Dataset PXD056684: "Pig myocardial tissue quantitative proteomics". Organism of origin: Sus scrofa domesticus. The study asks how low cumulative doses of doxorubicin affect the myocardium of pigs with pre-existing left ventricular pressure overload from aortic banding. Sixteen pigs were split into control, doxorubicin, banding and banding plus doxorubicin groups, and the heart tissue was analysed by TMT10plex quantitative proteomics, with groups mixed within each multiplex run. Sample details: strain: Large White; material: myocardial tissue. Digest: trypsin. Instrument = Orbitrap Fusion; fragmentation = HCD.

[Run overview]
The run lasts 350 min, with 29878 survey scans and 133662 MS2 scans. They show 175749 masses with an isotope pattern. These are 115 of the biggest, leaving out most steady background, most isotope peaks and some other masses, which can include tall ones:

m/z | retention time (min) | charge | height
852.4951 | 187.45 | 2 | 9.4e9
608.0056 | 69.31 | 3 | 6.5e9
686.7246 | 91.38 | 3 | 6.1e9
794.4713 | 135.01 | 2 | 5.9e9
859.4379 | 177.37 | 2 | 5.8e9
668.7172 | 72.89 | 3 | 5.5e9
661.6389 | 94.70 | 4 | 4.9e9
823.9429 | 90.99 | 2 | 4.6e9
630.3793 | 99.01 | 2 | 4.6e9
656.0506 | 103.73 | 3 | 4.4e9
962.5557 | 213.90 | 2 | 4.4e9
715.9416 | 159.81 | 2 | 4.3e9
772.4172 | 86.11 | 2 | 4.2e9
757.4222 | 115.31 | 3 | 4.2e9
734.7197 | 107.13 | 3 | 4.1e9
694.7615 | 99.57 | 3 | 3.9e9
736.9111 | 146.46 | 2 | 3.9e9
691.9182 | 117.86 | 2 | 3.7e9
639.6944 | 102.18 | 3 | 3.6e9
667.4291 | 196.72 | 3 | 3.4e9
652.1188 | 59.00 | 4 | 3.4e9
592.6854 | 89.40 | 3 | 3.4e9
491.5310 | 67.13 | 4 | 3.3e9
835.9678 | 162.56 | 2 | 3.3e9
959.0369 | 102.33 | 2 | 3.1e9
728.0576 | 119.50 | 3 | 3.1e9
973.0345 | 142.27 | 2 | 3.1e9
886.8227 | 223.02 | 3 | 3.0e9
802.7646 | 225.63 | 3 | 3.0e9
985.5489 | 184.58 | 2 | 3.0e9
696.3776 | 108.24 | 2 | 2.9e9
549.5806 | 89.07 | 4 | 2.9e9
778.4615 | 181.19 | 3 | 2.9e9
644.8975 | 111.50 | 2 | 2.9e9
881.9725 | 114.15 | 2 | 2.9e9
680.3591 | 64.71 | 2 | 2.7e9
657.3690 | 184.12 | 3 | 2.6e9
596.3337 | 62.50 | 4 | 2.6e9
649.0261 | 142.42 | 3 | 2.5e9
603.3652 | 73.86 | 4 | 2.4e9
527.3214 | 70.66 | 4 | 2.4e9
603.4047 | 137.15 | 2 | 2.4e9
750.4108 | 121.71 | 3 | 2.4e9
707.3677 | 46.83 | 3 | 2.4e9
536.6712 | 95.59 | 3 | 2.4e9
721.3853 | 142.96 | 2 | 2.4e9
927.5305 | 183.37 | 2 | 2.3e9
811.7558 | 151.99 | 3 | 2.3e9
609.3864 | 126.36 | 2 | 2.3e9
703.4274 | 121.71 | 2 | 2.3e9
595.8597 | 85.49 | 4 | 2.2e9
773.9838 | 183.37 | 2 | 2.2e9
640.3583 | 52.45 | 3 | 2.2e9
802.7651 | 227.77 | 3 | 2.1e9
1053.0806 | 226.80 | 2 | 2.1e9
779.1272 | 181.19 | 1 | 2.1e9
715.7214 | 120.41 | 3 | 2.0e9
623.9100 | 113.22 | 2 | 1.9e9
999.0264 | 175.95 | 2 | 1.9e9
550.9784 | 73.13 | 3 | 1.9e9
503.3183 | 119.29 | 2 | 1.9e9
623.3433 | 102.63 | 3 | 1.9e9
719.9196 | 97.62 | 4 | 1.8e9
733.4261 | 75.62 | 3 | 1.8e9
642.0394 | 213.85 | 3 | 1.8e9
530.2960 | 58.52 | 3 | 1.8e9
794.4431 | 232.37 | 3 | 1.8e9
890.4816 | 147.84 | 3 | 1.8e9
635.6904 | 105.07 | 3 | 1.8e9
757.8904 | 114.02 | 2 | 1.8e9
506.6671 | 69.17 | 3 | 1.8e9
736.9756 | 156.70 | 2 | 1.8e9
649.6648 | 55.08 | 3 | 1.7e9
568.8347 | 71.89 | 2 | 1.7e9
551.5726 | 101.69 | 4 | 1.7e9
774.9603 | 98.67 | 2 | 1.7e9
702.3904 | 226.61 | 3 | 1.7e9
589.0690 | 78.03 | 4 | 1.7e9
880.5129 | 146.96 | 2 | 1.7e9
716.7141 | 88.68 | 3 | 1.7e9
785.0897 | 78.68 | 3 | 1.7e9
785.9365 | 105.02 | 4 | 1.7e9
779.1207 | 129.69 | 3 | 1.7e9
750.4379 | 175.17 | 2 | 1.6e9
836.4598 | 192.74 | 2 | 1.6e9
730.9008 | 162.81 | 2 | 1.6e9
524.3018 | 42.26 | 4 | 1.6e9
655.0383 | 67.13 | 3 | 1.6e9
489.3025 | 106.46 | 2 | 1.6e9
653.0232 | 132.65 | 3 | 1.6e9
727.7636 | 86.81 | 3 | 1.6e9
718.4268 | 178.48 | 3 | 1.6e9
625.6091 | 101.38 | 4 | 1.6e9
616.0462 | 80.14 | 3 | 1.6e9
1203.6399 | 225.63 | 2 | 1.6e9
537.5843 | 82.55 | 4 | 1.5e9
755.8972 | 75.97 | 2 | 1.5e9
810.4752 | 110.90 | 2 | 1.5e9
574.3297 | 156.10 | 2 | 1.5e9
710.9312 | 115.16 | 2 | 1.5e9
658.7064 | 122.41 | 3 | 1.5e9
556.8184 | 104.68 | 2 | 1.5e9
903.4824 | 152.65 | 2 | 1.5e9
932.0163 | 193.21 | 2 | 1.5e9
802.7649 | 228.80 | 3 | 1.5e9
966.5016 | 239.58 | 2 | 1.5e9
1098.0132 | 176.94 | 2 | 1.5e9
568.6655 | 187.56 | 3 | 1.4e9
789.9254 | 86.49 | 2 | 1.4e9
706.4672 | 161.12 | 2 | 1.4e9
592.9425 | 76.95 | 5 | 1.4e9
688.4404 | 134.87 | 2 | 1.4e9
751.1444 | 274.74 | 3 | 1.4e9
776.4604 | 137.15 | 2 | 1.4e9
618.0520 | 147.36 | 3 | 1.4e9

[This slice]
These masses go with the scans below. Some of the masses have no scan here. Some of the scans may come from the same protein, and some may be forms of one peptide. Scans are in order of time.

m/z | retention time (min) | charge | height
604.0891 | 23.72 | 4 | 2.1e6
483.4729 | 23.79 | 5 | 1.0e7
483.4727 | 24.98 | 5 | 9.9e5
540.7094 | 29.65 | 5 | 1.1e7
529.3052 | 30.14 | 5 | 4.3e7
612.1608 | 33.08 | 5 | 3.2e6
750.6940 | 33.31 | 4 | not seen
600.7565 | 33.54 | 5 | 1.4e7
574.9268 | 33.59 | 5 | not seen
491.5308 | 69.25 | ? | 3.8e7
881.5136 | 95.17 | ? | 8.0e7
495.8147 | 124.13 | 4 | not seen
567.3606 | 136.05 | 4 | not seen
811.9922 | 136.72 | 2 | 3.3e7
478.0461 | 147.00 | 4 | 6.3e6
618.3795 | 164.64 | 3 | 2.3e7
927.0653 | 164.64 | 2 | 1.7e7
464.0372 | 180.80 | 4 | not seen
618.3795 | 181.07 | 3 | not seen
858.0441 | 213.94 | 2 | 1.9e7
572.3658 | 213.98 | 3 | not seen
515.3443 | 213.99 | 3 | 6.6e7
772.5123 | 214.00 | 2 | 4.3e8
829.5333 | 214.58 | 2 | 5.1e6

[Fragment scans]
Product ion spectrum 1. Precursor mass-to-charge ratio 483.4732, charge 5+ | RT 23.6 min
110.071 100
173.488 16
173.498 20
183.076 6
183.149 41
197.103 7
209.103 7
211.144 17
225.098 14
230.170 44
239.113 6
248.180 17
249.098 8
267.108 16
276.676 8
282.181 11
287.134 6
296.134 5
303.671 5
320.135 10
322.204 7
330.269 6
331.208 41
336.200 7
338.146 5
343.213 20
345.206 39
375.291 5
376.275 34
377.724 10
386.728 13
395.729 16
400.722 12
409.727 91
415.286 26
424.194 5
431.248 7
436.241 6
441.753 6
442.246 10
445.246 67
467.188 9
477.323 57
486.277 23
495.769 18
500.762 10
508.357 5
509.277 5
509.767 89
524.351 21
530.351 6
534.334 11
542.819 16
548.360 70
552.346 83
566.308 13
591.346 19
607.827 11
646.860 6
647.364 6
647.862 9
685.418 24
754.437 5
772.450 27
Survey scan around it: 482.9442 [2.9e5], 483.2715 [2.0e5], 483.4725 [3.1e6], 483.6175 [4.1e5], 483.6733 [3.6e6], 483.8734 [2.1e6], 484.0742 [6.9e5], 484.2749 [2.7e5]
Candidate sequences: {"K[+229.1629]GHHEAELTPLAQSHATK[+229.1629]": "65%", "[+229.1629]-KGHHEAELTPLAQSHATK[+229.1629]": "30%"}
Matched peaks (best match): {"110.071": "immonium H", "183.149": "internal PL-CO", "197.103": "internal SH-CO", "209.103": "internal HA", "211.144": "internal PL", "225.098": "internal SH", "230.170": "whole tag", "239.113": "internal HE-CO", "249.098": "internal HE-H2O", "267.108": "internal HE", "276.676": "b3(2+)", "282.181": "internal PLA", "287.134": "internal AQS", "296.134": "internal SHA", "320.135": "internal HEA-H2O", "330.269": "a1", "336.200": "b4-H2O(2+)", "338.146": "internal HEA", "343.213": "y4(2+)", "345.206": "b4(2+)", "376.275": "y1", "377.724": "y5-H2O(2+)", "386.728": "y5(2+)", "400.722": "b5-H2O(2+)", "409.727": "b5(2+)", "415.286": "b2", "424.194": "internal AQSH", "436.241": "b6-H2O(2+)", "441.753": "y6-H2O(2+)", "442.246": "y6-NH3(2+)", "445.246": "b6(2+)", "467.188": "internal HEAE", "477.323": "y2", "486.277": "y7(2+)", "500.762": "b7-H2O(2+)", "509.767": "b7(2+)", "524.351": "a3", "530.351": "y3-H2O", "534.334": "b3-H2O", "542.819": "y8(2+)", "548.360": "y3", "552.346": "b3", "566.308": "b8(2+)", "591.346": "y9(2+)", "607.827": "b9-H2O(2+)", "685.418": "y4", "754.437": "y5-H2O", "772.450": "y5"}

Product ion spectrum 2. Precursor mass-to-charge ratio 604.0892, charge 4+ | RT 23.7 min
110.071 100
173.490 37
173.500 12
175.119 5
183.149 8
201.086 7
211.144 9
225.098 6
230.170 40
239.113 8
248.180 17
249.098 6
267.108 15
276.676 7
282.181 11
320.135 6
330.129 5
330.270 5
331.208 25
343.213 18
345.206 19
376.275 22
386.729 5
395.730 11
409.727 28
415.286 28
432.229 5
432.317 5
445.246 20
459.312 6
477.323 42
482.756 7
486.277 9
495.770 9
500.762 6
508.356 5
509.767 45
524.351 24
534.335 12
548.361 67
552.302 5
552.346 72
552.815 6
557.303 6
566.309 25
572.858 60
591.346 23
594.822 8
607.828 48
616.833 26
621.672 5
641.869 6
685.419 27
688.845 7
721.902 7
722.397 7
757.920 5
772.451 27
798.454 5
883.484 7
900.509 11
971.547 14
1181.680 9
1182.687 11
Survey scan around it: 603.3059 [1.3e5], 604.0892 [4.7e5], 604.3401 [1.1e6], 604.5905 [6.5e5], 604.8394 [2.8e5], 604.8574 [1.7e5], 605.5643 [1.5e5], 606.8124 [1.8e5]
Candidate sequences: {"[+229.1629]-KGHHEAELTPLAQSHATK[+229.1629]": "75%", "K[+229.1629]GHHEAELTPLAQSHATK[+229.1629]": "25%"}
Matched peaks (best match): {"110.071": "immonium H", "183.149": "internal PL-CO", "201.086": "internal EA", "211.144": "internal PL", "225.098": "internal SH", "230.170": "whole tag", "239.113": "internal HE-CO", "249.098": "internal HE-H2O", "267.108": "internal HE", "276.676": "b3(2+)", "282.181": "internal PLA", "330.129": "internal EAE", "330.270": "a1", "343.213": "y4(2+)", "345.206": "b4(2+)", "376.275": "y1", "386.729": "y5(2+)", "409.727": "b5(2+)", "415.286": "b2", "445.246": "b6(2+)", "459.312": "y2-H2O", "477.323": "y2", "486.277": "y7(2+)", "500.762": "b7-H2O(2+)", "509.767": "b7(2+)", "524.351": "a3", "534.335": "b3-H2O", "548.361": "y3", "552.346": "b3", "557.303": "b8-H2O(2+)", "566.309": "b8(2+)", "591.346": "y9(2+)", "607.828": "b9-H2O(2+)", "616.833": "b9(2+)", "641.869": "y10(2+)", "685.419": "y4", "721.902": "b11(2+)", "722.397": "b11(2+) iso1", "772.451": "y5", "798.454": "y13(2+)", "883.484": "y6-NH3", "900.509": "y6", "971.547": "y7", "1181.680": "y9", "1182.687": "y9 iso1"}

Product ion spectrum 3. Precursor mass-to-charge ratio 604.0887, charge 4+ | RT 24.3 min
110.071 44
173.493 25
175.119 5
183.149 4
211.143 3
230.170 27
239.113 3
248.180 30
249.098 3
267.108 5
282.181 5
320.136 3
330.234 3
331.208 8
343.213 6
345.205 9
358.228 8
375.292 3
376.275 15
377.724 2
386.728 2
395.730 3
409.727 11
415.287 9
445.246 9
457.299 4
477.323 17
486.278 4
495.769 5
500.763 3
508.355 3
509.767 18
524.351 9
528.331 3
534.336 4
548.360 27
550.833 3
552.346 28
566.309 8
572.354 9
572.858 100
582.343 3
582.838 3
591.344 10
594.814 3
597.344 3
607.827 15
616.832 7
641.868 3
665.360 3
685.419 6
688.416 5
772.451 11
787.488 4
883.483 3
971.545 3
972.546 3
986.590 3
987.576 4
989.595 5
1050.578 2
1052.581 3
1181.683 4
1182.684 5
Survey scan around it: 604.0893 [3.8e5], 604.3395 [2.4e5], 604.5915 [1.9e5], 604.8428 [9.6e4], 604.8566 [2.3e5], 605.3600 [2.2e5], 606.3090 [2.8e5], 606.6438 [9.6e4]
Candidate sequences: {"[+229.1629]-KGHHEAELTPLAQSHATK[+229.1629]": "55%", "K[+229.1629]GHHEAELTPLAQSHATK[+229.1629]": "45%"}
Matched peaks (best match): {"110.071": "immonium H", "183.149": "internal PL-CO", "211.143": "internal PL", "230.170": "whole tag", "239.113": "internal HE-CO", "249.098": "internal HE-H2O", "267.108": "internal HE", "282.181": "internal PLA", "343.213": "y4(2+)", "345.205": "b4(2+)", "376.275": "y1", "377.724": "y5-H2O(2+)", "386.728": "y5(2+)", "409.727": "b5(2+)", "415.287": "b2", "445.246": "b6(2+)", "477.323": "y2", "486.278": "y7(2+)", "500.763": "b7-H2O(2+)", "509.767": "b7(2+)", "524.351": "a3", "534.336": "b3-H2O", "548.360": "y3", "552.346": "b3", "566.309": "b8(2+)", "582.343": "y9-H2O(2+)", "582.838": "y9-NH3(2+)", "591.344": "y9(2+)", "607.827": "b9-H2O(2+)", "616.832": "b9(2+)", "641.868": "y10(2+)", "665.360": "b10(2+)", "685.419": "y4", "772.451": "y5", "883.483": "y6-NH3", "971.545": "y7", "972.546": "y7 iso1", "1181.683": "y9", "1182.684": "y9 iso1"}

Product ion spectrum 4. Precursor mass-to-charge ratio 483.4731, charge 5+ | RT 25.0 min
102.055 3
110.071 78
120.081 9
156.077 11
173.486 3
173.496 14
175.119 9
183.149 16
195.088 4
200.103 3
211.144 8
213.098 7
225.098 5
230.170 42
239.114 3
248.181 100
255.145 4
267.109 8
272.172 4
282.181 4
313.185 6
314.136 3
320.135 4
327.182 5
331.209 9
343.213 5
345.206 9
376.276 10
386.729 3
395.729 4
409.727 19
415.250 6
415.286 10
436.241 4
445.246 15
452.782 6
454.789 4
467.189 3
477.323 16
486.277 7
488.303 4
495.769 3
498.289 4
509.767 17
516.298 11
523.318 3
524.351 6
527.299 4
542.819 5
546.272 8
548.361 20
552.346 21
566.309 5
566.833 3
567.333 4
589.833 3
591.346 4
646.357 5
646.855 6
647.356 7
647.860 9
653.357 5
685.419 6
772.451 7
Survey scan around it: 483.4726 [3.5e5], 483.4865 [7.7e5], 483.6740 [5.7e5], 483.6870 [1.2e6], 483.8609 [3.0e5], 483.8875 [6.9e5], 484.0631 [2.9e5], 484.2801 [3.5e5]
Candidate sequences: {"K[+229.1629]GHHEAELTPLAQSHATK[+229.1629]": "55%", "[+229.1629]-KGHHEAELTPLAQSHATK[+229.1629]": "45%"}
Matched peaks (best match): {"102.055": "immonium E", "110.071": "immonium H", "183.149": "internal PL-CO", "195.088": "internal GH", "200.103": "internal AQ", "211.144": "internal PL", "225.098": "internal SH", "230.170": "whole tag", "239.114": "internal HE-CO", "267.109": "internal HE", "282.181": "internal PLA", "313.185": "internal LAQ", "343.213": "y4(2+)", "345.206": "b4(2+)", "376.276": "y1", "386.729": "y5(2+)", "409.727": "b5(2+)", "415.286": "b2", "436.241": "b6-H2O(2+)", "445.246": "b6(2+)", "467.189": "internal HEAE", "477.323": "y2", "486.277": "y7(2+)", "509.767": "b7(2+)", "524.351": "a3", "542.819": "y8(2+)", "548.361": "y3", "552.346": "b3", "566.309": "b8(2+)", "591.346": "y9(2+)", "685.419": "y4", "772.451": "y5"}

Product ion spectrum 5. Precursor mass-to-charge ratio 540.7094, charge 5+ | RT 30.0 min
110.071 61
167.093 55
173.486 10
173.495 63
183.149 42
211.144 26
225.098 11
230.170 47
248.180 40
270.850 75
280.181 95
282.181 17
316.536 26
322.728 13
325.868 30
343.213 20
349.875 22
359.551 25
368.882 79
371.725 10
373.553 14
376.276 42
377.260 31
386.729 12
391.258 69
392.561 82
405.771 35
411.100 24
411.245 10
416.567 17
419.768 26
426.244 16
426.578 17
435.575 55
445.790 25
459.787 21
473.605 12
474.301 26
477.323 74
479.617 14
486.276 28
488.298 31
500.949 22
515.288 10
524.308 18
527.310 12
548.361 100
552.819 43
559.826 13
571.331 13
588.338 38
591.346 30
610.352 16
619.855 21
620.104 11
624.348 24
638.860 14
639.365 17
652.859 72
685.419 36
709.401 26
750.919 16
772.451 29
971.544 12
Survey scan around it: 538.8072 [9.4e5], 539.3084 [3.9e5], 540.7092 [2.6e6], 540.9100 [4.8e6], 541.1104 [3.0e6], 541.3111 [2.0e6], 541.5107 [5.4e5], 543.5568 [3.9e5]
Candidate sequences: {"[+229.1629]-K[+229.1629]GHH[+57.0215]EAELTPLAQSHATK[+229.1629]": "50%", "[+229.1629]-K[+229.1629]GH[+57.0215]HEAELTPLAQSHATK[+229.1629]": "20%", "none of these": "30%"}
Matched peaks (best match): {"110.071": "immonium H", "183.149": "internal PL-CO", "211.144": "internal PL", "225.098": "internal SH", "230.170": "whole tag", "282.181": "internal PLA", "322.728": "b2(2+)", "325.868": "b4(3+)", "343.213": "y4(2+)", "368.882": "b5(3+)", "376.276": "y1", "386.729": "y5(2+)", "391.258": "b3(2+)", "392.561": "b6(3+)", "435.575": "b7(3+)", "477.323": "y2", "486.276": "y7(2+)", "488.298": "b4(2+)", "548.361": "y3", "552.819": "b5(2+)", "588.338": "b6(2+)", "591.346": "y9(2+)", "652.859": "b7(2+)", "685.419": "y4", "709.401": "b8(2+)", "750.919": "b9-H2O(2+)", "772.451": "y5", "971.544": "y7"}

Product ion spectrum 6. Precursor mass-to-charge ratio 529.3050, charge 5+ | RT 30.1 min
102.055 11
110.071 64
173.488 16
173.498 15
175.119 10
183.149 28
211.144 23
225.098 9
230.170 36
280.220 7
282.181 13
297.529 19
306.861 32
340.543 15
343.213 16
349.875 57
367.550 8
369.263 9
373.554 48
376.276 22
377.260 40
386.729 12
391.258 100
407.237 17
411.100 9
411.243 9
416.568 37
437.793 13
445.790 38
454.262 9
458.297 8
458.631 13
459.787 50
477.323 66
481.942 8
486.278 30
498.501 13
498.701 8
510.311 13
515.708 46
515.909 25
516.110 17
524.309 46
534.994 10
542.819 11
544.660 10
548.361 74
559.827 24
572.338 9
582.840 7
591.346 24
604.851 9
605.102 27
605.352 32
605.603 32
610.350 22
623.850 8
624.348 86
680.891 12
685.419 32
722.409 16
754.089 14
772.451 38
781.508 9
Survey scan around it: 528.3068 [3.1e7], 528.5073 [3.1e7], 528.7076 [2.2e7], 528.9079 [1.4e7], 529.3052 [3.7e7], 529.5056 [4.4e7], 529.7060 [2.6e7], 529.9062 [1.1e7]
Candidate sequences: {"[+229.1629]-K[+229.1629]GHHEAELTPLAQSHATK[+229.1629]": "99%"}
Matched peaks: {"102.055": "immonium E", "110.071": "immonium H", "183.149": "internal PL-CO", "211.144": "internal PL", "225.098": "internal SH", "230.170": "whole tag", "282.181": "internal PLA", "306.861": "b4(3+)", "343.213": "y4(2+)", "349.875": "b5(3+)", "373.554": "b6(3+)", "376.276": "y1", "386.729": "y5(2+)", "391.258": "b3(2+)", "416.568": "b7(3+)", "454.262": "b8(3+)", "459.787": "b4(2+)", "477.323": "y2", "486.278": "y7(2+)", "524.309": "b5(2+)", "542.819": "y8(2+)", "548.361": "y3", "559.827": "b6(2+)", "591.346": "y9(2+)", "624.348": "b7(2+)", "680.891": "b8(2+)", "685.419": "y4", "722.409": "b9-H2O(2+)", "772.451": "y5", "781.508": "b3"}

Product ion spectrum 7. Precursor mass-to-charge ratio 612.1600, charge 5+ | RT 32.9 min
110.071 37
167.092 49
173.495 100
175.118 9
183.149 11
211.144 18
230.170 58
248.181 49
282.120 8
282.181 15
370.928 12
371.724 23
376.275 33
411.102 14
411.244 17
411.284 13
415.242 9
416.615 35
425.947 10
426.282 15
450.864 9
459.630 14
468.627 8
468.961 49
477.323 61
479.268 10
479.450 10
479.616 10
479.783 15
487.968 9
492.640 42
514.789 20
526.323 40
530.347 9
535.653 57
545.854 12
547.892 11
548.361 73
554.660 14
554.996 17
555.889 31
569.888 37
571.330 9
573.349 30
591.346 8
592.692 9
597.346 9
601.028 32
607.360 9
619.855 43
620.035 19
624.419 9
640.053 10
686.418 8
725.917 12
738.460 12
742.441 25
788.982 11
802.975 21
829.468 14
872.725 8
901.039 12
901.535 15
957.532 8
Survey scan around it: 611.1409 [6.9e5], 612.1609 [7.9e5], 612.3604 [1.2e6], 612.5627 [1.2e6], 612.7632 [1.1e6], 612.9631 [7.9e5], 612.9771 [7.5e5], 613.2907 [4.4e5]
Compared with scan 6, this peptide measures about 414.28 Da heavier. The peaks in common include that scan's y1, y2 and y3.
Candidate sequences: {"[+229.1629]-K[+229.1629]K[+229.1629]GHHEAELTPLAQSH[+57.0215]ATK[+229.1629]": "90%"}
Matched peaks: {"110.071": "immonium H", "183.149": "internal PL-CO", "211.144": "internal PL", "230.170": "whole tag", "282.120": "internal SH[+57.0215]", "282.181": "internal PLA", "371.724": "y4(2+)", "376.275": "y1", "415.242": "y5(2+)", "425.947": "b5(3+)", "426.282": "b5(3+) iso1", "468.961": "b6(3+)", "477.323": "y2", "479.268": "y6(2+)", "492.640": "b7(3+)", "514.789": "y7(2+)", "530.347": "y3-H2O", "535.653": "b8(3+)", "548.361": "y3", "569.888": "b4(2+)", "571.330": "y8(2+)", "573.349": "b9(3+)", "619.855": "y9(2+)", "738.460": "b7(2+)", "742.441": "y4", "802.975": "b8(2+)", "829.468": "y5", "901.039": "b10-H2O(2+)", "901.535": "b10-NH3(2+)", "957.532": "y6"}

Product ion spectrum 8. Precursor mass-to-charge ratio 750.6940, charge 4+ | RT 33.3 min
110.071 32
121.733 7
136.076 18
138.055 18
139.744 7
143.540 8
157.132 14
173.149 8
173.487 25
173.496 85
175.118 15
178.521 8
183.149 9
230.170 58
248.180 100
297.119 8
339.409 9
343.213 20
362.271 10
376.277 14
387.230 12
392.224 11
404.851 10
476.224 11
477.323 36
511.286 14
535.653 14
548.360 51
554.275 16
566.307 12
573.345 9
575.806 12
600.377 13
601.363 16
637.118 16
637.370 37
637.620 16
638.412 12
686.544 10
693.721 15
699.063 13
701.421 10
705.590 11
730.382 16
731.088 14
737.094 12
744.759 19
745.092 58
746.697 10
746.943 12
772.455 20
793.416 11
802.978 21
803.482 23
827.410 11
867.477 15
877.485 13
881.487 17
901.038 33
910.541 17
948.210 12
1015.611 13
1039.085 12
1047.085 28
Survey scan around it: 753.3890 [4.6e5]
Relative to scan 7, the neutral mass is about 57.02 Da lighter. Shared peaks include scan 7's b8(2+), b8(3+), b9(3+), y1, y2 and y3. Moved by the same mass, divided by the ion's charge: scan 7's y4(2+) to 343.213, y5 to 772.455.
Candidate sequences: {"[+229.1629]-K[+229.1629]K[+229.1629]GHHEAELTPLAQSHATK[+229.1629]": "90%"}
Matched peaks: {"110.071": "immonium H", "230.170": "whole tag", "343.213": "y4(2+)", "376.277": "y1", "477.323": "y2", "535.653": "b8(3+)", "548.360": "y3", "573.345": "b9(3+)", "638.412": "b5(2+)", "772.455": "y5", "802.978": "b8(2+)", "803.482": "b8(2+) iso1", "901.038": "b10-H2O(2+)"}

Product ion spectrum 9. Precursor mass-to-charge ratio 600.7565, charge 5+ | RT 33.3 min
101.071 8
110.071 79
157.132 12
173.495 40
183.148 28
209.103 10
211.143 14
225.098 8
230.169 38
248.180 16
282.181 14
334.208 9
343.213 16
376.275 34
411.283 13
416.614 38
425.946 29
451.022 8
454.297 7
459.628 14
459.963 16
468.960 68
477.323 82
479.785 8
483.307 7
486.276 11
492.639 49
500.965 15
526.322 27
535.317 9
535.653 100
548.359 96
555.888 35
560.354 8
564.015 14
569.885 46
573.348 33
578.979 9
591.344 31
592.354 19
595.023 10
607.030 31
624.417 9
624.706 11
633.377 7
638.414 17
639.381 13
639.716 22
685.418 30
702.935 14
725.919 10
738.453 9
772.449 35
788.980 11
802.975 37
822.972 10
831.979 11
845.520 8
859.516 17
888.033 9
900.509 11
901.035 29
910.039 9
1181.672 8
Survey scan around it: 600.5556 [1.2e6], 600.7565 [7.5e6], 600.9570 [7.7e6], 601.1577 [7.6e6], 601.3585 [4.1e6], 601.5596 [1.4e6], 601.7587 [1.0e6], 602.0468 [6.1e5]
The same neutral mass as scan 8, at another charge and at about the same time. Shared peaks include that scan's b8(2+), b8(3+), b9(3+), y1, y2, y3, y4(2+) and y5.
Candidate sequences: {"[+229.1629]-K[+229.1629]K[+229.1629]GHHEAELTPLAQSHATK[+229.1629]": "99%"}
Matched peaks: {"101.071": "immonium Q", "110.071": "immonium H", "183.148": "internal PL-CO", "209.103": "internal HA", "211.143": "internal PL", "225.098": "internal SH", "230.169": "whole tag", "282.181": "internal PLA", "334.208": "y4-H2O(2+)", "343.213": "y4(2+)", "376.275": "y1", "425.946": "b5(3+)", "468.960": "b6(3+)", "477.323": "y2", "486.276": "y7(2+)", "492.639": "b7(3+)", "535.653": "b8(3+)", "548.359": "y3", "569.885": "b4(2+)", "573.348": "b9(3+)", "591.344": "y9(2+)", "607.030": "b10(3+)", "638.414": "b5(2+)", "639.381": "b11(3+)", "639.716": "b11(3+) iso1", "685.418": "y4", "702.935": "b6(2+)", "738.453": "b7(2+)", "772.449": "y5", "802.975": "b8(2+)", "859.516": "b9(2+)", "900.509": "y6", "901.035": "b10-H2O(2+)", "910.039": "b10(2+)", "1181.672": "y9"}

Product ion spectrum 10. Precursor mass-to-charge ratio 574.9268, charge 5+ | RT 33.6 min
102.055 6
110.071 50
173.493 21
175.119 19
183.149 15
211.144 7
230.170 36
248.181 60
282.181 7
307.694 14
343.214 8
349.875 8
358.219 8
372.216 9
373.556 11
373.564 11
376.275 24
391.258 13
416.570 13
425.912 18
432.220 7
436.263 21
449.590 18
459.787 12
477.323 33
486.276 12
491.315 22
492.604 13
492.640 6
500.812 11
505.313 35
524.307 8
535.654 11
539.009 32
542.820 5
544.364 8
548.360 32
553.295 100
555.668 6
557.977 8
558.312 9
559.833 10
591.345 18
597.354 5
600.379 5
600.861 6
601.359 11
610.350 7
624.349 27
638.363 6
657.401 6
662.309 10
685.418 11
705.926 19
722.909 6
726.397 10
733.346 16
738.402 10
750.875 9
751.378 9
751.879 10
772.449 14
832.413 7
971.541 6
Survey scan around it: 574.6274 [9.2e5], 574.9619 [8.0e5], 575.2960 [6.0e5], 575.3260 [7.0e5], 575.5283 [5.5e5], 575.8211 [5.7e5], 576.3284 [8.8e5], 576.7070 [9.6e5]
Relative to scan 9, this peptide measures about 129.15 Da lighter. Shared peaks include scan 9's y1, y2, y3, y4, y4(2+), y5, y7(2+) and y9(2+). Moved by the same mass, divided by the ion's charge: scan 9's b4(2+) to 505.313, b6(2+) to 638.363, b6(3+) to 425.912, b7(3+) to 449.590, b8(2+) to 738.402.
Candidate sequences: {"[+229.1629]-K[+229.1629]K[+100.0160]GHHEAELTPLAQSHATK[+229.1629]": "90%"}
Matched peaks: {"102.055": "immonium E", "110.071": "immonium H", "230.170": "whole tag", "282.181": "internal PLA", "343.214": "y4(2+)", "376.275": "y1", "425.912": "b6(3+)", "449.590": "b7(3+)", "477.323": "y2", "486.276": "y7(2+)", "492.604": "b8(3+)", "505.313": "b4(2+)", "542.820": "y8(2+)", "548.360": "y3", "591.345": "y9(2+)", "638.363": "b6(2+)", "685.418": "y4", "738.402": "b8(2+)", "772.449": "y5", "971.541": "y7"}

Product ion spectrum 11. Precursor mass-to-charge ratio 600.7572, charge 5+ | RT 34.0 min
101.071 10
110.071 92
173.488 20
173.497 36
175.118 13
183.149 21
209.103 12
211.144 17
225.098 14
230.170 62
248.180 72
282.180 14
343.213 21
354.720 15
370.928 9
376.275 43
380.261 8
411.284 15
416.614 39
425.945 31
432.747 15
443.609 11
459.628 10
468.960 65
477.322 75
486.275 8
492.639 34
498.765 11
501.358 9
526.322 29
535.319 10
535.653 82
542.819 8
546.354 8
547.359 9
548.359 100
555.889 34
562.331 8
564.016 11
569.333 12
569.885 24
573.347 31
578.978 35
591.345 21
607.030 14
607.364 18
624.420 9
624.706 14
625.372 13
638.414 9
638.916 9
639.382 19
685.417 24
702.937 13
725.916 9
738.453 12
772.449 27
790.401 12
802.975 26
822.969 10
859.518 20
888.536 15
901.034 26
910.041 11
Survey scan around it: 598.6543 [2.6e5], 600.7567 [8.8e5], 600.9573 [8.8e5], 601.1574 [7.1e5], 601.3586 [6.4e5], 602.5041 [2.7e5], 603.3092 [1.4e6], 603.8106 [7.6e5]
Same neutral mass as scan 8, in a different charge state. Shared peaks include scan 8's b8(2+), b8(3+), b9(3+), y1, y2, y3, y4(2+) and y5.
Candidate sequences: {"[+229.1629]-K[+229.1629]K[+229.1629]GHHEAELTPLAQSHATK[+229.1629]": "99%"}
Matched peaks: {"101.071": "immonium Q", "110.071": "immonium H", "183.149": "internal PL-CO", "209.103": "internal HA", "211.144": "internal PL", "225.098": "internal SH", "230.170": "whole tag", "282.180": "internal PLA", "343.213": "y4(2+)", "376.275": "y1", "380.261": "b4(3+)", "425.945": "b5(3+)", "468.960": "b6(3+)", "477.322": "y2", "486.275": "y7(2+)", "492.639": "b7(3+)", "501.358": "b3(2+)", "535.653": "b8(3+)", "542.819": "y8(2+)", "548.359": "y3", "569.885": "b4(2+)", "573.347": "b9(3+)", "591.345": "y9(2+)", "607.030": "b10(3+)", "607.364": "b10(3+) iso1", "638.414": "b5(2+)", "638.916": "b5(2+) iso1", "639.382": "b11(3+)", "685.417": "y4", "702.937": "b6(2+)", "738.453": "b7(2+)", "772.449": "y5", "802.975": "b8(2+)", "859.518": "b9(2+)", "901.034": "b10-H2O(2+)", "910.041": "b10(2+)"}

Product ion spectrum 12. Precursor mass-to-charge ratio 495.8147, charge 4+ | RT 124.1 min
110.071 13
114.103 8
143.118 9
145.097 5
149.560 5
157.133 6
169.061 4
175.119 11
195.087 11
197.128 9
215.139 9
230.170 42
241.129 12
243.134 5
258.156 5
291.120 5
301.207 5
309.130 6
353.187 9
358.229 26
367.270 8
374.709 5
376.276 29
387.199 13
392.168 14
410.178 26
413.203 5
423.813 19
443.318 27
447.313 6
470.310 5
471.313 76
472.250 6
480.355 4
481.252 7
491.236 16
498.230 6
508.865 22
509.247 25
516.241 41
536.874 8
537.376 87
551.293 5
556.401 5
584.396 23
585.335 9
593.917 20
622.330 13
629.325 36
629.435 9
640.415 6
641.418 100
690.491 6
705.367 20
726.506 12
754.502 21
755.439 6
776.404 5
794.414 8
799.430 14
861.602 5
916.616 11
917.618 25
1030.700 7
Candidate sequences: {"HGNTVLTALGGILK[+229.1629]K[+229.1629]": "99%"}
Matched peaks: {"110.071": "immonium H", "195.087": "b2", "230.170": "whole tag", "291.120": "b3-H2O", "309.130": "b3", "353.187": "b7-H2O(2+)", "367.270": "y2(2+)", "376.276": "y1", "392.168": "b4-H2O", "410.178": "b4", "423.813": "y3(2+)", "480.355": "y4(2+)", "481.252": "a5", "491.236": "b5-H2O", "508.865": "y5(2+)", "509.247": "b5", "537.376": "y6(2+)", "593.917": "y7(2+)", "622.330": "b6", "629.435": "y8(2+)", "705.367": "b7-H2O", "776.404": "b8-H2O", "794.414": "b8"}

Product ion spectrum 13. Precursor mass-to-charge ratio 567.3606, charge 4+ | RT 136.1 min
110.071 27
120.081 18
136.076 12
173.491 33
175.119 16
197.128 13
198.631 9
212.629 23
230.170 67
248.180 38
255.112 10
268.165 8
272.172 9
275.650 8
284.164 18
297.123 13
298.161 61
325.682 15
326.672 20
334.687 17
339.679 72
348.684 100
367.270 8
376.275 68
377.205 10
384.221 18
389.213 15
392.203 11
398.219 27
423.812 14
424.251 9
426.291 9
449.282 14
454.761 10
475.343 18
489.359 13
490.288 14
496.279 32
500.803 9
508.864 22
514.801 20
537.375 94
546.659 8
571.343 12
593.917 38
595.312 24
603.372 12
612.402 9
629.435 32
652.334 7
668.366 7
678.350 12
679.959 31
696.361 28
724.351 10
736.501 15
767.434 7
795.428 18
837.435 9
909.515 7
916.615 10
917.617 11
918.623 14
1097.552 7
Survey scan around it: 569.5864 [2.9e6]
Against scan 12, this peptide measures about 286.18 Da heavier. The peaks in common include scan 12's y1, y2(2+), y3(2+), y5(2+), y6(2+), y7(2+) and y8(2+). Moved by the same mass: that scan's b3 to 595.312, b4 to 696.361, b5 to 795.428.
Candidate sequences: {"[+229.1629]-H[+57.0215]GNTVLTALGGILK[+229.1629]K[+229.1629]": "70%", "none of these": "30%"}
Matched peaks: {"110.071": "immonium H", "212.629": "b1(2+)", "230.170": "whole tag", "298.161": "b3(2+)", "339.679": "b4-H2O(2+)", "348.684": "b4(2+)", "367.270": "y2(2+)", "376.275": "y1", "389.213": "b5-H2O(2+)", "398.219": "b5(2+)", "423.812": "y3(2+)", "424.251": "b1", "454.761": "b6(2+)", "496.279": "b7-H2O(2+)", "508.864": "y5(2+)", "537.375": "y6(2+)", "593.917": "y7(2+)", "595.312": "b3", "629.435": "y8(2+)", "668.366": "a4", "678.350": "b4-H2O", "679.959": "y9(2+)", "696.361": "b4", "736.501": "y10(2+)", "767.434": "a5", "795.428": "b5"}

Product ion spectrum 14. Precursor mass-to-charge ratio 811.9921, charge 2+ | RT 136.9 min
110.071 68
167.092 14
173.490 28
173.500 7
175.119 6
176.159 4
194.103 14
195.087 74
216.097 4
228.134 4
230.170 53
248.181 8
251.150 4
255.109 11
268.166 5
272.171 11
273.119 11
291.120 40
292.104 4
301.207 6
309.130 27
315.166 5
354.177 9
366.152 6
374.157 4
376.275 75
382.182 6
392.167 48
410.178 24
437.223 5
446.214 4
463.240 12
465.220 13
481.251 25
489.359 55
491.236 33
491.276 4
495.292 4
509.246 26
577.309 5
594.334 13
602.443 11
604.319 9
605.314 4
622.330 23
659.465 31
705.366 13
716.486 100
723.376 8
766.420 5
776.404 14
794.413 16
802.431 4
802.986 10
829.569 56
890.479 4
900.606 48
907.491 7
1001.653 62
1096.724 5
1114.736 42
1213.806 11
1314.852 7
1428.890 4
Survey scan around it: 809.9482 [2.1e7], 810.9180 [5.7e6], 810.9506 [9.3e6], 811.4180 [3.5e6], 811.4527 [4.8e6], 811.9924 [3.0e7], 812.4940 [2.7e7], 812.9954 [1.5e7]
Compared with scan 12, this peptide measures about 357.26 Da lighter. The peaks in common include that scan's b2, b3, b4, b5, b6, b8 and y1.
Candidate sequences: {"HGNTVLTALGGILK[+229.1629]": "99%"}
Matched peaks: {"110.071": "immonium H", "167.092": "a2", "195.087": "b2", "216.097": "internal NT", "228.134": "internal LGG", "230.170": "whole tag", "255.109": "internal GNT-H2O", "273.119": "internal GNT", "291.120": "b3-H2O", "292.104": "b3-NH3", "309.130": "b3", "315.166": "internal NTV", "376.275": "y1", "382.182": "a4", "392.167": "b4-H2O", "410.178": "b4", "481.251": "a5", "489.359": "y2", "491.236": "b5-H2O", "509.246": "b5", "594.334": "a6", "602.443": "y3", "604.319": "b6-H2O", "622.330": "b6", "659.465": "y4", "705.366": "b7-H2O", "716.486": "y5", "723.376": "b7", "766.420": "a8", "776.404": "b8-H2O", "794.413": "b8", "802.986": "p-H2O(2+)", "829.569": "y6", "890.479": "b9-NH3", "900.606": "y7", "907.491": "b9", "1001.653": "y8", "1096.724": "y9-H2O", "1114.736": "y9", "1213.806": "y10", "1314.852": "y11", "1428.890": "y12"}

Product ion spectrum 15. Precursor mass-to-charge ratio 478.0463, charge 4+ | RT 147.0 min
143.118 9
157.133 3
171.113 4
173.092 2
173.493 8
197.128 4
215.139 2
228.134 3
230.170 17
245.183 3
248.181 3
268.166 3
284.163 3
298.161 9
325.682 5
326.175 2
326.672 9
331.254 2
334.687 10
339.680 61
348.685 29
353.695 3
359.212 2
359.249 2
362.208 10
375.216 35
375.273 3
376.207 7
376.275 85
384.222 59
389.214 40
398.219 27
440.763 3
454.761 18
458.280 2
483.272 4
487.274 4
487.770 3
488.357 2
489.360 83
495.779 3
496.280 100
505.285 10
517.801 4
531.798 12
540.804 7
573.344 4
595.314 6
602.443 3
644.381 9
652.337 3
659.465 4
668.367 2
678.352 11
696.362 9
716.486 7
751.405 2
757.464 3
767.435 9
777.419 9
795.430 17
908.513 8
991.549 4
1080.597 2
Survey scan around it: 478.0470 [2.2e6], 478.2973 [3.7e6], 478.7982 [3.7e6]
Relative to scan 14, this peptide measures about 286.19 Da heavier. The peaks in common include that scan's y1, y2, y3, y4 and y5. Moved by the same mass: scan 14's b3 to 595.314, b4 to 696.362, b5 to 795.430, b6 to 908.513, b8 to 1080.597.
Candidate sequences: {"[+229.1629]-H[+57.0215]GNTVLTALGGILK[+229.1629]": "70%", "none of these": "30%"}
Matched peaks: {"143.118": "internal LG-CO", "171.113": "internal LG", "173.092": "internal TA", "197.128": "internal LT-H2O", "215.139": "internal LT", "228.134": "internal LGG", "230.170": "whole tag", "245.183": "y2(2+)", "298.161": "b3(2+)", "339.680": "b4-H2O(2+)", "348.685": "b4(2+)", "359.249": "y1-NH3", "376.275": "y1", "389.214": "b5-H2O(2+)", "398.219": "b5(2+)", "454.761": "b6(2+)", "489.360": "y2", "496.280": "b7-H2O(2+)", "505.285": "b7(2+)", "531.798": "b8-H2O(2+)", "540.804": "b8(2+)", "595.314": "b3", "602.443": "y3", "659.465": "y4", "668.367": "a4", "678.352": "b4-H2O", "696.362": "b4", "716.486": "y5", "767.435": "a5", "777.419": "b5-H2O", "795.430": "b5", "908.513": "b6", "991.549": "b7-H2O", "1080.597": "b8"}

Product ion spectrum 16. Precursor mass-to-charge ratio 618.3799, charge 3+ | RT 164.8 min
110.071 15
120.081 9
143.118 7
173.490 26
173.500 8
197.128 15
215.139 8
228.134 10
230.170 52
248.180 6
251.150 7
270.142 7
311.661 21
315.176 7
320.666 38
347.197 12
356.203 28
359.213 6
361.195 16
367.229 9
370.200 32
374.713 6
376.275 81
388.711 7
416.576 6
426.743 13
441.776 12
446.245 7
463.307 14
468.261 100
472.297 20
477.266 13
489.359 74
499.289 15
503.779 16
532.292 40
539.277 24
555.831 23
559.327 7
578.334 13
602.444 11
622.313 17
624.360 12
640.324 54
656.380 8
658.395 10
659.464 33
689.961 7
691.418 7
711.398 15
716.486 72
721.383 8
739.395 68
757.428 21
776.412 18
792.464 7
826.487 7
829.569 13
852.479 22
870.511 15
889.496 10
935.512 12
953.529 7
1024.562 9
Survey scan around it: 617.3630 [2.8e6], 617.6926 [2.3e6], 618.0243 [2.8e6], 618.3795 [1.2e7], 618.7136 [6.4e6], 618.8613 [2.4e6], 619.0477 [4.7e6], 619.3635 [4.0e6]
Against scan 14, this peptide measures about 230.15 Da heavier. The peaks in common include scan 14's y1, y2, y3, y4, y5 and y6. Shifted by that mass: scan 14's b3 to 539.277, b4 to 640.324, b5 to 739.395, b6 to 852.479, b7 to 953.529.
Candidate sequences: {"[+229.1629]-HGN[+0.9840]TVLTALGGILK[+229.1629]": "95%"}
Matched peaks: {"110.071": "immonium H", "197.128": "internal LT-H2O", "215.139": "internal LT", "228.134": "internal LGG", "230.170": "whole tag", "270.142": "b3(2+)", "311.661": "b4-H2O(2+)", "320.666": "b4(2+)", "361.195": "b5-H2O(2+)", "367.229": "b1", "370.200": "b5(2+)", "376.275": "y1", "426.743": "b6(2+)", "468.261": "b7-H2O(2+)", "477.266": "b7(2+)", "489.359": "y2", "503.779": "b8-H2O(2+)", "539.277": "b3", "602.444": "y3", "622.313": "b4-H2O", "640.324": "b4", "659.464": "y4", "711.398": "a5", "716.486": "y5", "721.383": "b5-H2O", "739.395": "b5", "829.569": "y6", "852.479": "b6", "935.512": "b7-H2O", "953.529": "b7", "1024.562": "b8"}

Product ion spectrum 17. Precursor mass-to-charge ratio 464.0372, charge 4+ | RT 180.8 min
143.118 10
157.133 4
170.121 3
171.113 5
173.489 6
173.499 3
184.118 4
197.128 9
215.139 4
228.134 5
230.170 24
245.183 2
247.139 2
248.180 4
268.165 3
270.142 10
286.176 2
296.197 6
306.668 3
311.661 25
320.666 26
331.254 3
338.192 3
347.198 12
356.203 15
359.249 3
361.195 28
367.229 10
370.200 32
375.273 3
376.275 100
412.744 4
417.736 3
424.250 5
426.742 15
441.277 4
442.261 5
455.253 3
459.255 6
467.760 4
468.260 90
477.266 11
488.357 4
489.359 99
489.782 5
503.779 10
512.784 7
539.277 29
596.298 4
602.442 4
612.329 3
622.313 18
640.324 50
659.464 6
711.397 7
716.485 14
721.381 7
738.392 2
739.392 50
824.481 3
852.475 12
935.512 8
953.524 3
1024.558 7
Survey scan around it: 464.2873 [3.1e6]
The same neutral mass as scan 16, in a different charge state, but 16 min later. Shared peaks include that scan's b7, b7(2+), b8, y1, y2, y3, y4 and y5.
Candidate sequences: {"[+229.1629]-HGN[+0.9840]TVLTALGGILK[+229.1629]": "99%"}
Matched peaks: {"143.118": "internal LG-CO", "171.113": "internal LG", "184.118": "b1(2+)", "197.128": "internal LT-H2O", "215.139": "internal LT", "228.134": "internal LGG", "230.170": "whole tag", "245.183": "y2(2+)", "268.165": "internal LTA-H2O", "270.142": "b3(2+)", "286.176": "internal LTA", "311.661": "b4-H2O(2+)", "320.666": "b4(2+)", "359.249": "y1-NH3", "361.195": "b5-H2O(2+)", "367.229": "b1", "370.200": "b5(2+)", "376.275": "y1", "417.736": "b6-H2O(2+)", "424.250": "b2", "426.742": "b6(2+)", "468.260": "b7-H2O(2+)", "477.266": "b7(2+)", "489.359": "y2", "503.779": "b8-H2O(2+)", "512.784": "b8(2+)", "539.277": "b3", "602.442": "y3", "612.329": "a4", "622.313": "b4-H2O", "640.324": "b4", "659.464": "y4", "711.397": "a5", "716.485": "y5", "721.381": "b5-H2O", "739.392": "b5", "824.481": "a6", "852.475": "b6", "935.512": "b7-H2O", "953.524": "b7", "1024.558": "b8"}

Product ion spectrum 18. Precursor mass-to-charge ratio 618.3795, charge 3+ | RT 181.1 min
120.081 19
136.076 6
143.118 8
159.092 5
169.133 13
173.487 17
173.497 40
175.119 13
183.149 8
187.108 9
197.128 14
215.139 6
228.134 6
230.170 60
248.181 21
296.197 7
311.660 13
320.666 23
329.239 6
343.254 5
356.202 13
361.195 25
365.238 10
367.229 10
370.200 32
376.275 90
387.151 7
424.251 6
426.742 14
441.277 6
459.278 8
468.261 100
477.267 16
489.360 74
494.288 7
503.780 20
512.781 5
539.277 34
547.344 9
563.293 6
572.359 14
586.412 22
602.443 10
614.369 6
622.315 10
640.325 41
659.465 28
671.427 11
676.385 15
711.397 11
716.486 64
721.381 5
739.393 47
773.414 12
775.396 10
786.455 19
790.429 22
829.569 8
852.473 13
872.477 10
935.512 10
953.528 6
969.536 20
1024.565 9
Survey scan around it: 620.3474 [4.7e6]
Same precursor as scan 16, but 16 min later. Recurring here: scan 16's b7(2+), b8, y1, y2, y3, y4, y5 and y6.
Candidate sequences: {"[+229.1629]-HGN[+0.9840]TVLTALGGILK[+229.1629]": "99%"}
Matched peaks: {"197.128": "internal LT-H2O", "215.139": "internal LT", "228.134": "internal LGG", "230.170": "whole tag", "311.660": "b4-H2O(2+)", "320.666": "b4(2+)", "361.195": "b5-H2O(2+)", "367.229": "b1", "370.200": "b5(2+)", "376.275": "y1", "424.251": "b2", "426.742": "b6(2+)", "468.261": "b7-H2O(2+)", "477.267": "b7(2+)", "489.360": "y2", "503.780": "b8-H2O(2+)", "512.781": "b8(2+)", "539.277": "b3", "602.443": "y3", "622.315": "b4-H2O", "640.325": "b4", "659.465": "y4", "711.397": "a5", "716.486": "y5", "721.381": "b5-H2O", "739.393": "b5", "829.569": "y6", "852.473": "b6", "935.512": "b7-H2O", "953.528": "b7", "1024.565": "b8"}

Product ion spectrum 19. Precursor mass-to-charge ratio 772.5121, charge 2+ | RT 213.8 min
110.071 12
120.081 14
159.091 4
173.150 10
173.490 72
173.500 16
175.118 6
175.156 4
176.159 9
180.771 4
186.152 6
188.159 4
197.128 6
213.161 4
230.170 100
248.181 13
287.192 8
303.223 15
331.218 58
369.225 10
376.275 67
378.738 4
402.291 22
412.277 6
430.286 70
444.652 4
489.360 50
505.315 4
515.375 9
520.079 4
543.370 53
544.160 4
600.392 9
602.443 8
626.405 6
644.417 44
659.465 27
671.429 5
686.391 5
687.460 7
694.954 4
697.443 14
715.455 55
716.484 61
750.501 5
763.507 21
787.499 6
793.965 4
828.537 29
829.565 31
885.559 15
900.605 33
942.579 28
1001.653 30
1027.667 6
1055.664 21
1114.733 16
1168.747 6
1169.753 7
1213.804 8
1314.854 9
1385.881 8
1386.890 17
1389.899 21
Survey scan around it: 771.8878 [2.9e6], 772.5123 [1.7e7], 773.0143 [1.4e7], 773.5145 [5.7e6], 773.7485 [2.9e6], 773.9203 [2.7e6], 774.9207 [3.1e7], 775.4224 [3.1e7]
Relative to scan 14, this peptide measures about 78.96 Da lighter. The peaks in common include scan 14's y3, y4, y5, y6, y7, y8, y9 and y10. Moved by the same mass: scan 14's b4 to 331.218 (b1 here), b5 to 430.286 (b2 here), b6 to 543.370 (b3 here), b7 to 644.417 (b4 here), b8 to 715.455 (b5 here).
Candidate sequences: {"[+229.1629]-TVLTALGGILK[+229.1629]": "99%"}
Matched peaks: {"213.161": "internal VL", "230.170": "whole tag", "303.223": "a1", "331.218": "b1", "376.275": "y1", "402.291": "a2", "412.277": "b2-H2O", "430.286": "b2", "489.360": "y2", "515.375": "a3", "543.370": "b3", "602.443": "y3", "626.405": "b4-H2O", "644.417": "b4", "659.465": "y4", "687.460": "a5", "697.443": "b5-H2O", "715.455": "b5", "716.484": "y5", "763.507": "p-H2O(2+)", "828.537": "b6", "829.565": "y6", "885.559": "b7", "900.605": "y7", "942.579": "b8", "1001.653": "y8", "1027.667": "a9", "1055.664": "b9", "1114.733": "y9", "1168.747": "b10", "1169.753": "b10 iso1", "1213.804": "y10"}

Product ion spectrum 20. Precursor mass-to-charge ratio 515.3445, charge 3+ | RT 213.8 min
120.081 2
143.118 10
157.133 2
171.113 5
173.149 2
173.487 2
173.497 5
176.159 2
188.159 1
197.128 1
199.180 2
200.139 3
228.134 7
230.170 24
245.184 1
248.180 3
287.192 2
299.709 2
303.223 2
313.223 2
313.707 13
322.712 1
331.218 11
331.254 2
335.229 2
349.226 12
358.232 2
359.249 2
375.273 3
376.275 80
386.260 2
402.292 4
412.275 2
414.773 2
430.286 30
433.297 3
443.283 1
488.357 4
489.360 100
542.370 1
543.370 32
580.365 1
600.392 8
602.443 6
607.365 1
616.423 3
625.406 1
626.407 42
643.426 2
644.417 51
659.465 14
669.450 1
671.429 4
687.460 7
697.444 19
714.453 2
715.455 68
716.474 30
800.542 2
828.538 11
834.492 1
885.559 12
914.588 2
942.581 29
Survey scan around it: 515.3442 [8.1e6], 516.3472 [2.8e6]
Same neutral mass as scan 19, in a different charge state and at about the same time. Recurring here: scan 19's b5, b6, b7, b8, y1, y2, y3 and y4.
Candidate sequences: {"[+229.1629]-TVLTALGGILK[+229.1629]": "99%"}
Matched peaks: {"143.118": "internal LG-CO", "171.113": "internal LG", "228.134": "internal LGG", "230.170": "whole tag", "245.184": "y2(2+)", "303.223": "a1", "331.218": "b1", "359.249": "y1-NH3", "376.275": "y1", "402.292": "a2", "412.275": "b2-H2O", "430.286": "b2", "489.360": "y2", "543.370": "b3", "602.443": "y3", "616.423": "a4", "626.407": "b4-H2O", "644.417": "b4", "659.465": "y4", "687.460": "a5", "697.444": "b5-H2O", "715.455": "b5", "800.542": "a6", "828.538": "b6", "885.559": "b7", "914.588": "a8", "942.581": "b8"}

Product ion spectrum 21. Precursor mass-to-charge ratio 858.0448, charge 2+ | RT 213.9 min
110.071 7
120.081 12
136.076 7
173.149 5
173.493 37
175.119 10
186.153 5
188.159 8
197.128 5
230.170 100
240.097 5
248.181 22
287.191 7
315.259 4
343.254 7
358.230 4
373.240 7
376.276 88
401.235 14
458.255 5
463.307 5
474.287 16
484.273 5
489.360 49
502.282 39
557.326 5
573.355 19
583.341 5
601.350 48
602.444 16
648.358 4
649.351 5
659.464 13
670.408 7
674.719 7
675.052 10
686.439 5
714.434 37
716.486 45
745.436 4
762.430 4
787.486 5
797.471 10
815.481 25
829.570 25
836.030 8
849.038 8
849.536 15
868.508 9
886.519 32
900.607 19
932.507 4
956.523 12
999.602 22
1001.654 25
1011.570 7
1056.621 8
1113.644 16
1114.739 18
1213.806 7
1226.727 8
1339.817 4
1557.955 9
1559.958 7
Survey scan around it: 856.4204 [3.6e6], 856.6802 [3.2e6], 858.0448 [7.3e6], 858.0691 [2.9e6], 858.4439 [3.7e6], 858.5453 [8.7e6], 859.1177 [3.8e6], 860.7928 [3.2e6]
Relative to scan 14, this peptide measures about 92.11 Da heavier. The peaks in common include that scan's y3, y4, y5, y6, y7, y8, y9 and y10. Moved by the same mass: that scan's b2 to 287.191 (b1 here), b3 to 401.235 (b2 here), b4 to 502.282 (b3 here), b5 to 601.350 (b4 here), b6 to 714.434 (b5 here).
Candidate sequences: {"[+229.1629]-GNTVLTALGGILK[+229.1629]": "99%"}
Matched peaks: {"230.170": "whole tag", "287.191": "b1", "373.240": "a2", "376.276": "y1", "401.235": "b2", "474.287": "a3", "484.273": "b3-H2O", "489.360": "y2", "502.282": "b3", "573.355": "a4", "583.341": "b4-H2O", "601.350": "b4", "602.444": "y3", "659.464": "y4", "686.439": "a5", "714.434": "b5", "716.486": "y5", "787.486": "a6", "797.471": "b6-H2O", "815.481": "b6", "829.570": "y6", "849.038": "p-H2O(2+)", "849.536": "p-NH3(2+)", "868.508": "b7-H2O", "886.519": "b7", "900.607": "y7", "999.602": "b8", "1001.654": "y8", "1056.621": "b9", "1113.644": "b10", "1114.739": "y9", "1213.806": "y10", "1226.727": "b11", "1339.817": "b12"}

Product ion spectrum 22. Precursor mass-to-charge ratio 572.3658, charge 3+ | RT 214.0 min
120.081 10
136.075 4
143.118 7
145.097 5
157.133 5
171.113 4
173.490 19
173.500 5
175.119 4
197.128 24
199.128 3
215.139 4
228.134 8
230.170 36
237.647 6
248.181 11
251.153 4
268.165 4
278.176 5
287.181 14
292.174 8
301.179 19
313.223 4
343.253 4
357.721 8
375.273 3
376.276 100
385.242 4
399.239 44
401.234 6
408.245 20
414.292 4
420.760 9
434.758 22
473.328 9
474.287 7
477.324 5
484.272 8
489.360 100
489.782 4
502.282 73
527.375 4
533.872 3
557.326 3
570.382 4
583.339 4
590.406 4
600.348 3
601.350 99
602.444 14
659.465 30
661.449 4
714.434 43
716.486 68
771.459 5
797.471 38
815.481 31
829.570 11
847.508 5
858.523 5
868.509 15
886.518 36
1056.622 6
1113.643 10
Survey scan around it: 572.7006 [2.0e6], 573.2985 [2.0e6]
Same neutral mass as scan 21, in a different charge state and at about the same time. The peaks in common include that scan's b9, b10, y1, y2, y3, y4, y5 and y6.
Candidate sequences: {"[+229.1629]-GNTVLTALGGILK[+229.1629]": "99%"}
Matched peaks: {"143.118": "internal LG-CO", "171.113": "internal LG", "197.128": "internal LT-H2O", "215.139": "internal LT", "228.134": "internal LGG", "230.170": "whole tag", "376.276": "y1", "385.242": "internal VLTA", "401.234": "b2", "474.287": "a3", "484.272": "b3-H2O", "489.360": "y2", "502.282": "b3", "583.339": "b4-H2O", "601.350": "b4", "602.444": "y3", "659.465": "y4", "714.434": "b5", "716.486": "y5", "797.471": "b6-H2O", "815.481": "b6", "829.570": "y6", "858.523": "a7", "868.509": "b7-H2O", "886.518": "b7", "1056.622": "b9", "1113.643": "b10"}

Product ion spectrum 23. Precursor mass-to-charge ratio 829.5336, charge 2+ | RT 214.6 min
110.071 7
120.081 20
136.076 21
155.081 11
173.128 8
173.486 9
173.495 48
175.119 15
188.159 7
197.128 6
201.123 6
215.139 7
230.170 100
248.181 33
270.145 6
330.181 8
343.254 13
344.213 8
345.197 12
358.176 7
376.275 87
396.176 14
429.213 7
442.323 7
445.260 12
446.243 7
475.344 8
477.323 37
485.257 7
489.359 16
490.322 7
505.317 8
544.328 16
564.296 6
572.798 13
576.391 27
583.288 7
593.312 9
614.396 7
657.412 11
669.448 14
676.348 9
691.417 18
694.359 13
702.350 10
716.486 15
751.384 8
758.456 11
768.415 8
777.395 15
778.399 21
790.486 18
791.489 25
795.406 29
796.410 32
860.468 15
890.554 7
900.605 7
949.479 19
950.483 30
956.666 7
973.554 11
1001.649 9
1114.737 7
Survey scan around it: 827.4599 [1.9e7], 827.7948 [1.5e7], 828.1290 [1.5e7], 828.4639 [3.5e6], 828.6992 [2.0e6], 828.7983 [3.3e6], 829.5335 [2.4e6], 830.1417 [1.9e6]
Relative to scan 14, this peptide measures about 35.08 Da heavier. The peaks in common include scan 14's y1, y2, y5, y7, y8 and y9. Moved by the same mass: scan 14's b3 to 344.213 (b1 here), b4 to 445.260 (b2 here), b5 to 544.328 (b3 here), b6 to 657.412 (b4 here), b7 to 758.456 (b5 here).
Candidate sequences: {"[+229.1629]-NTVLTALGGILK[+229.1629]": "99%"}
Matched peaks: {"230.170": "whole tag", "344.213": "b1", "376.275": "y1", "445.260": "b2", "489.359": "y2", "544.328": "b3", "657.412": "b4", "716.486": "y5", "758.456": "b5", "900.605": "y7", "1001.649": "y8", "1114.737": "y9"}

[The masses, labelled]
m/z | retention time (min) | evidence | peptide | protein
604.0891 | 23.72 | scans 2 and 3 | [+229.1629]-KGHHEAELTPLAQSHATK[+229.1629] (site uncertain) | MB
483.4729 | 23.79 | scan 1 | K[+229.1629]GHHEAELTPLAQSHATK[+229.1629] (site uncertain) | MB
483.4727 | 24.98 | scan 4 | K[+229.1629]GHHEAELTPLAQSHATK[+229.1629] (site uncertain) | MB
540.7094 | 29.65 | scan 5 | [+229.1629]-K[+229.1629]GHH[+57.0215]EAELTPLAQSHATK[+229.1629] (uncertain) | MB, if the peptide is right
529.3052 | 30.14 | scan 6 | [+229.1629]-K[+229.1629]GHHEAELTPLAQSHATK[+229.1629] | MB
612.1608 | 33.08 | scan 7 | [+229.1629]-K[+229.1629]K[+229.1629]GHHEAELTPLAQSH[+57.0215]ATK[+229.1629] | MB
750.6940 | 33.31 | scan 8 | [+229.1629]-K[+229.1629]K[+229.1629]GHHEAELTPLAQSHATK[+229.1629] | MB
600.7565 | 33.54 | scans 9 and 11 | [+229.1629]-K[+229.1629]K[+229.1629]GHHEAELTPLAQSHATK[+229.1629] | MB
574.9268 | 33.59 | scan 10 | [+229.1629]-K[+229.1629]K[+100.0160]GHHEAELTPLAQSHATK[+229.1629] | MB
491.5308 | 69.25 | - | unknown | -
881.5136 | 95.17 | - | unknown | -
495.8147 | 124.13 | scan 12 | HGNTVLTALGGILK[+229.1629]K[+229.1629] | MB
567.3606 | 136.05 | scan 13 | [+229.1629]-H[+57.0215]GNTVLTALGGILK[+229.1629]K[+229.1629] (uncertain) | MB, if the peptide is right
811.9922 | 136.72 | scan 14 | HGNTVLTALGGILK[+229.1629] | MB
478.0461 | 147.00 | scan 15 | [+229.1629]-H[+57.0215]GNTVLTALGGILK[+229.1629] (uncertain) | MB, if the peptide is right
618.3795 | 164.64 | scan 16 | [+229.1629]-HGN[+0.9840]TVLTALGGILK[+229.1629] | MB
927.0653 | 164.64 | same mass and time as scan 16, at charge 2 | [+229.1629]-HGN[+0.9840]TVLTALGGILK[+229.1629] | MB
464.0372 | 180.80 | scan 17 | [+229.1629]-HGN[+0.9840]TVLTALGGILK[+229.1629] | MB
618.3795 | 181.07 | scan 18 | [+229.1629]-HGN[+0.9840]TVLTALGGILK[+229.1629] | MB
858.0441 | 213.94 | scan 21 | [+229.1629]-GNTVLTALGGILK[+229.1629] | MB
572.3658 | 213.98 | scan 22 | [+229.1629]-GNTVLTALGGILK[+229.1629] | MB
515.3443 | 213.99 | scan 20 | [+229.1629]-TVLTALGGILK[+229.1629] | MB
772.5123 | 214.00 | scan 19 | [+229.1629]-TVLTALGGILK[+229.1629] | MB
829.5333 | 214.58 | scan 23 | [+229.1629]-NTVLTALGGILK[+229.1629] | MB

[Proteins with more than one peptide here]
- Scans 1, 2, 3, 4, 6, 7, 8, 9, 10, 11, 12, 14, 16, 17, 18, 19, 20, 21, 22 and 23: 7 peptides of Myoglobin (MB, P02189). These scans cover residues 65-97 of its 154 residues. Scans 5, 13 and 15 may belong here too.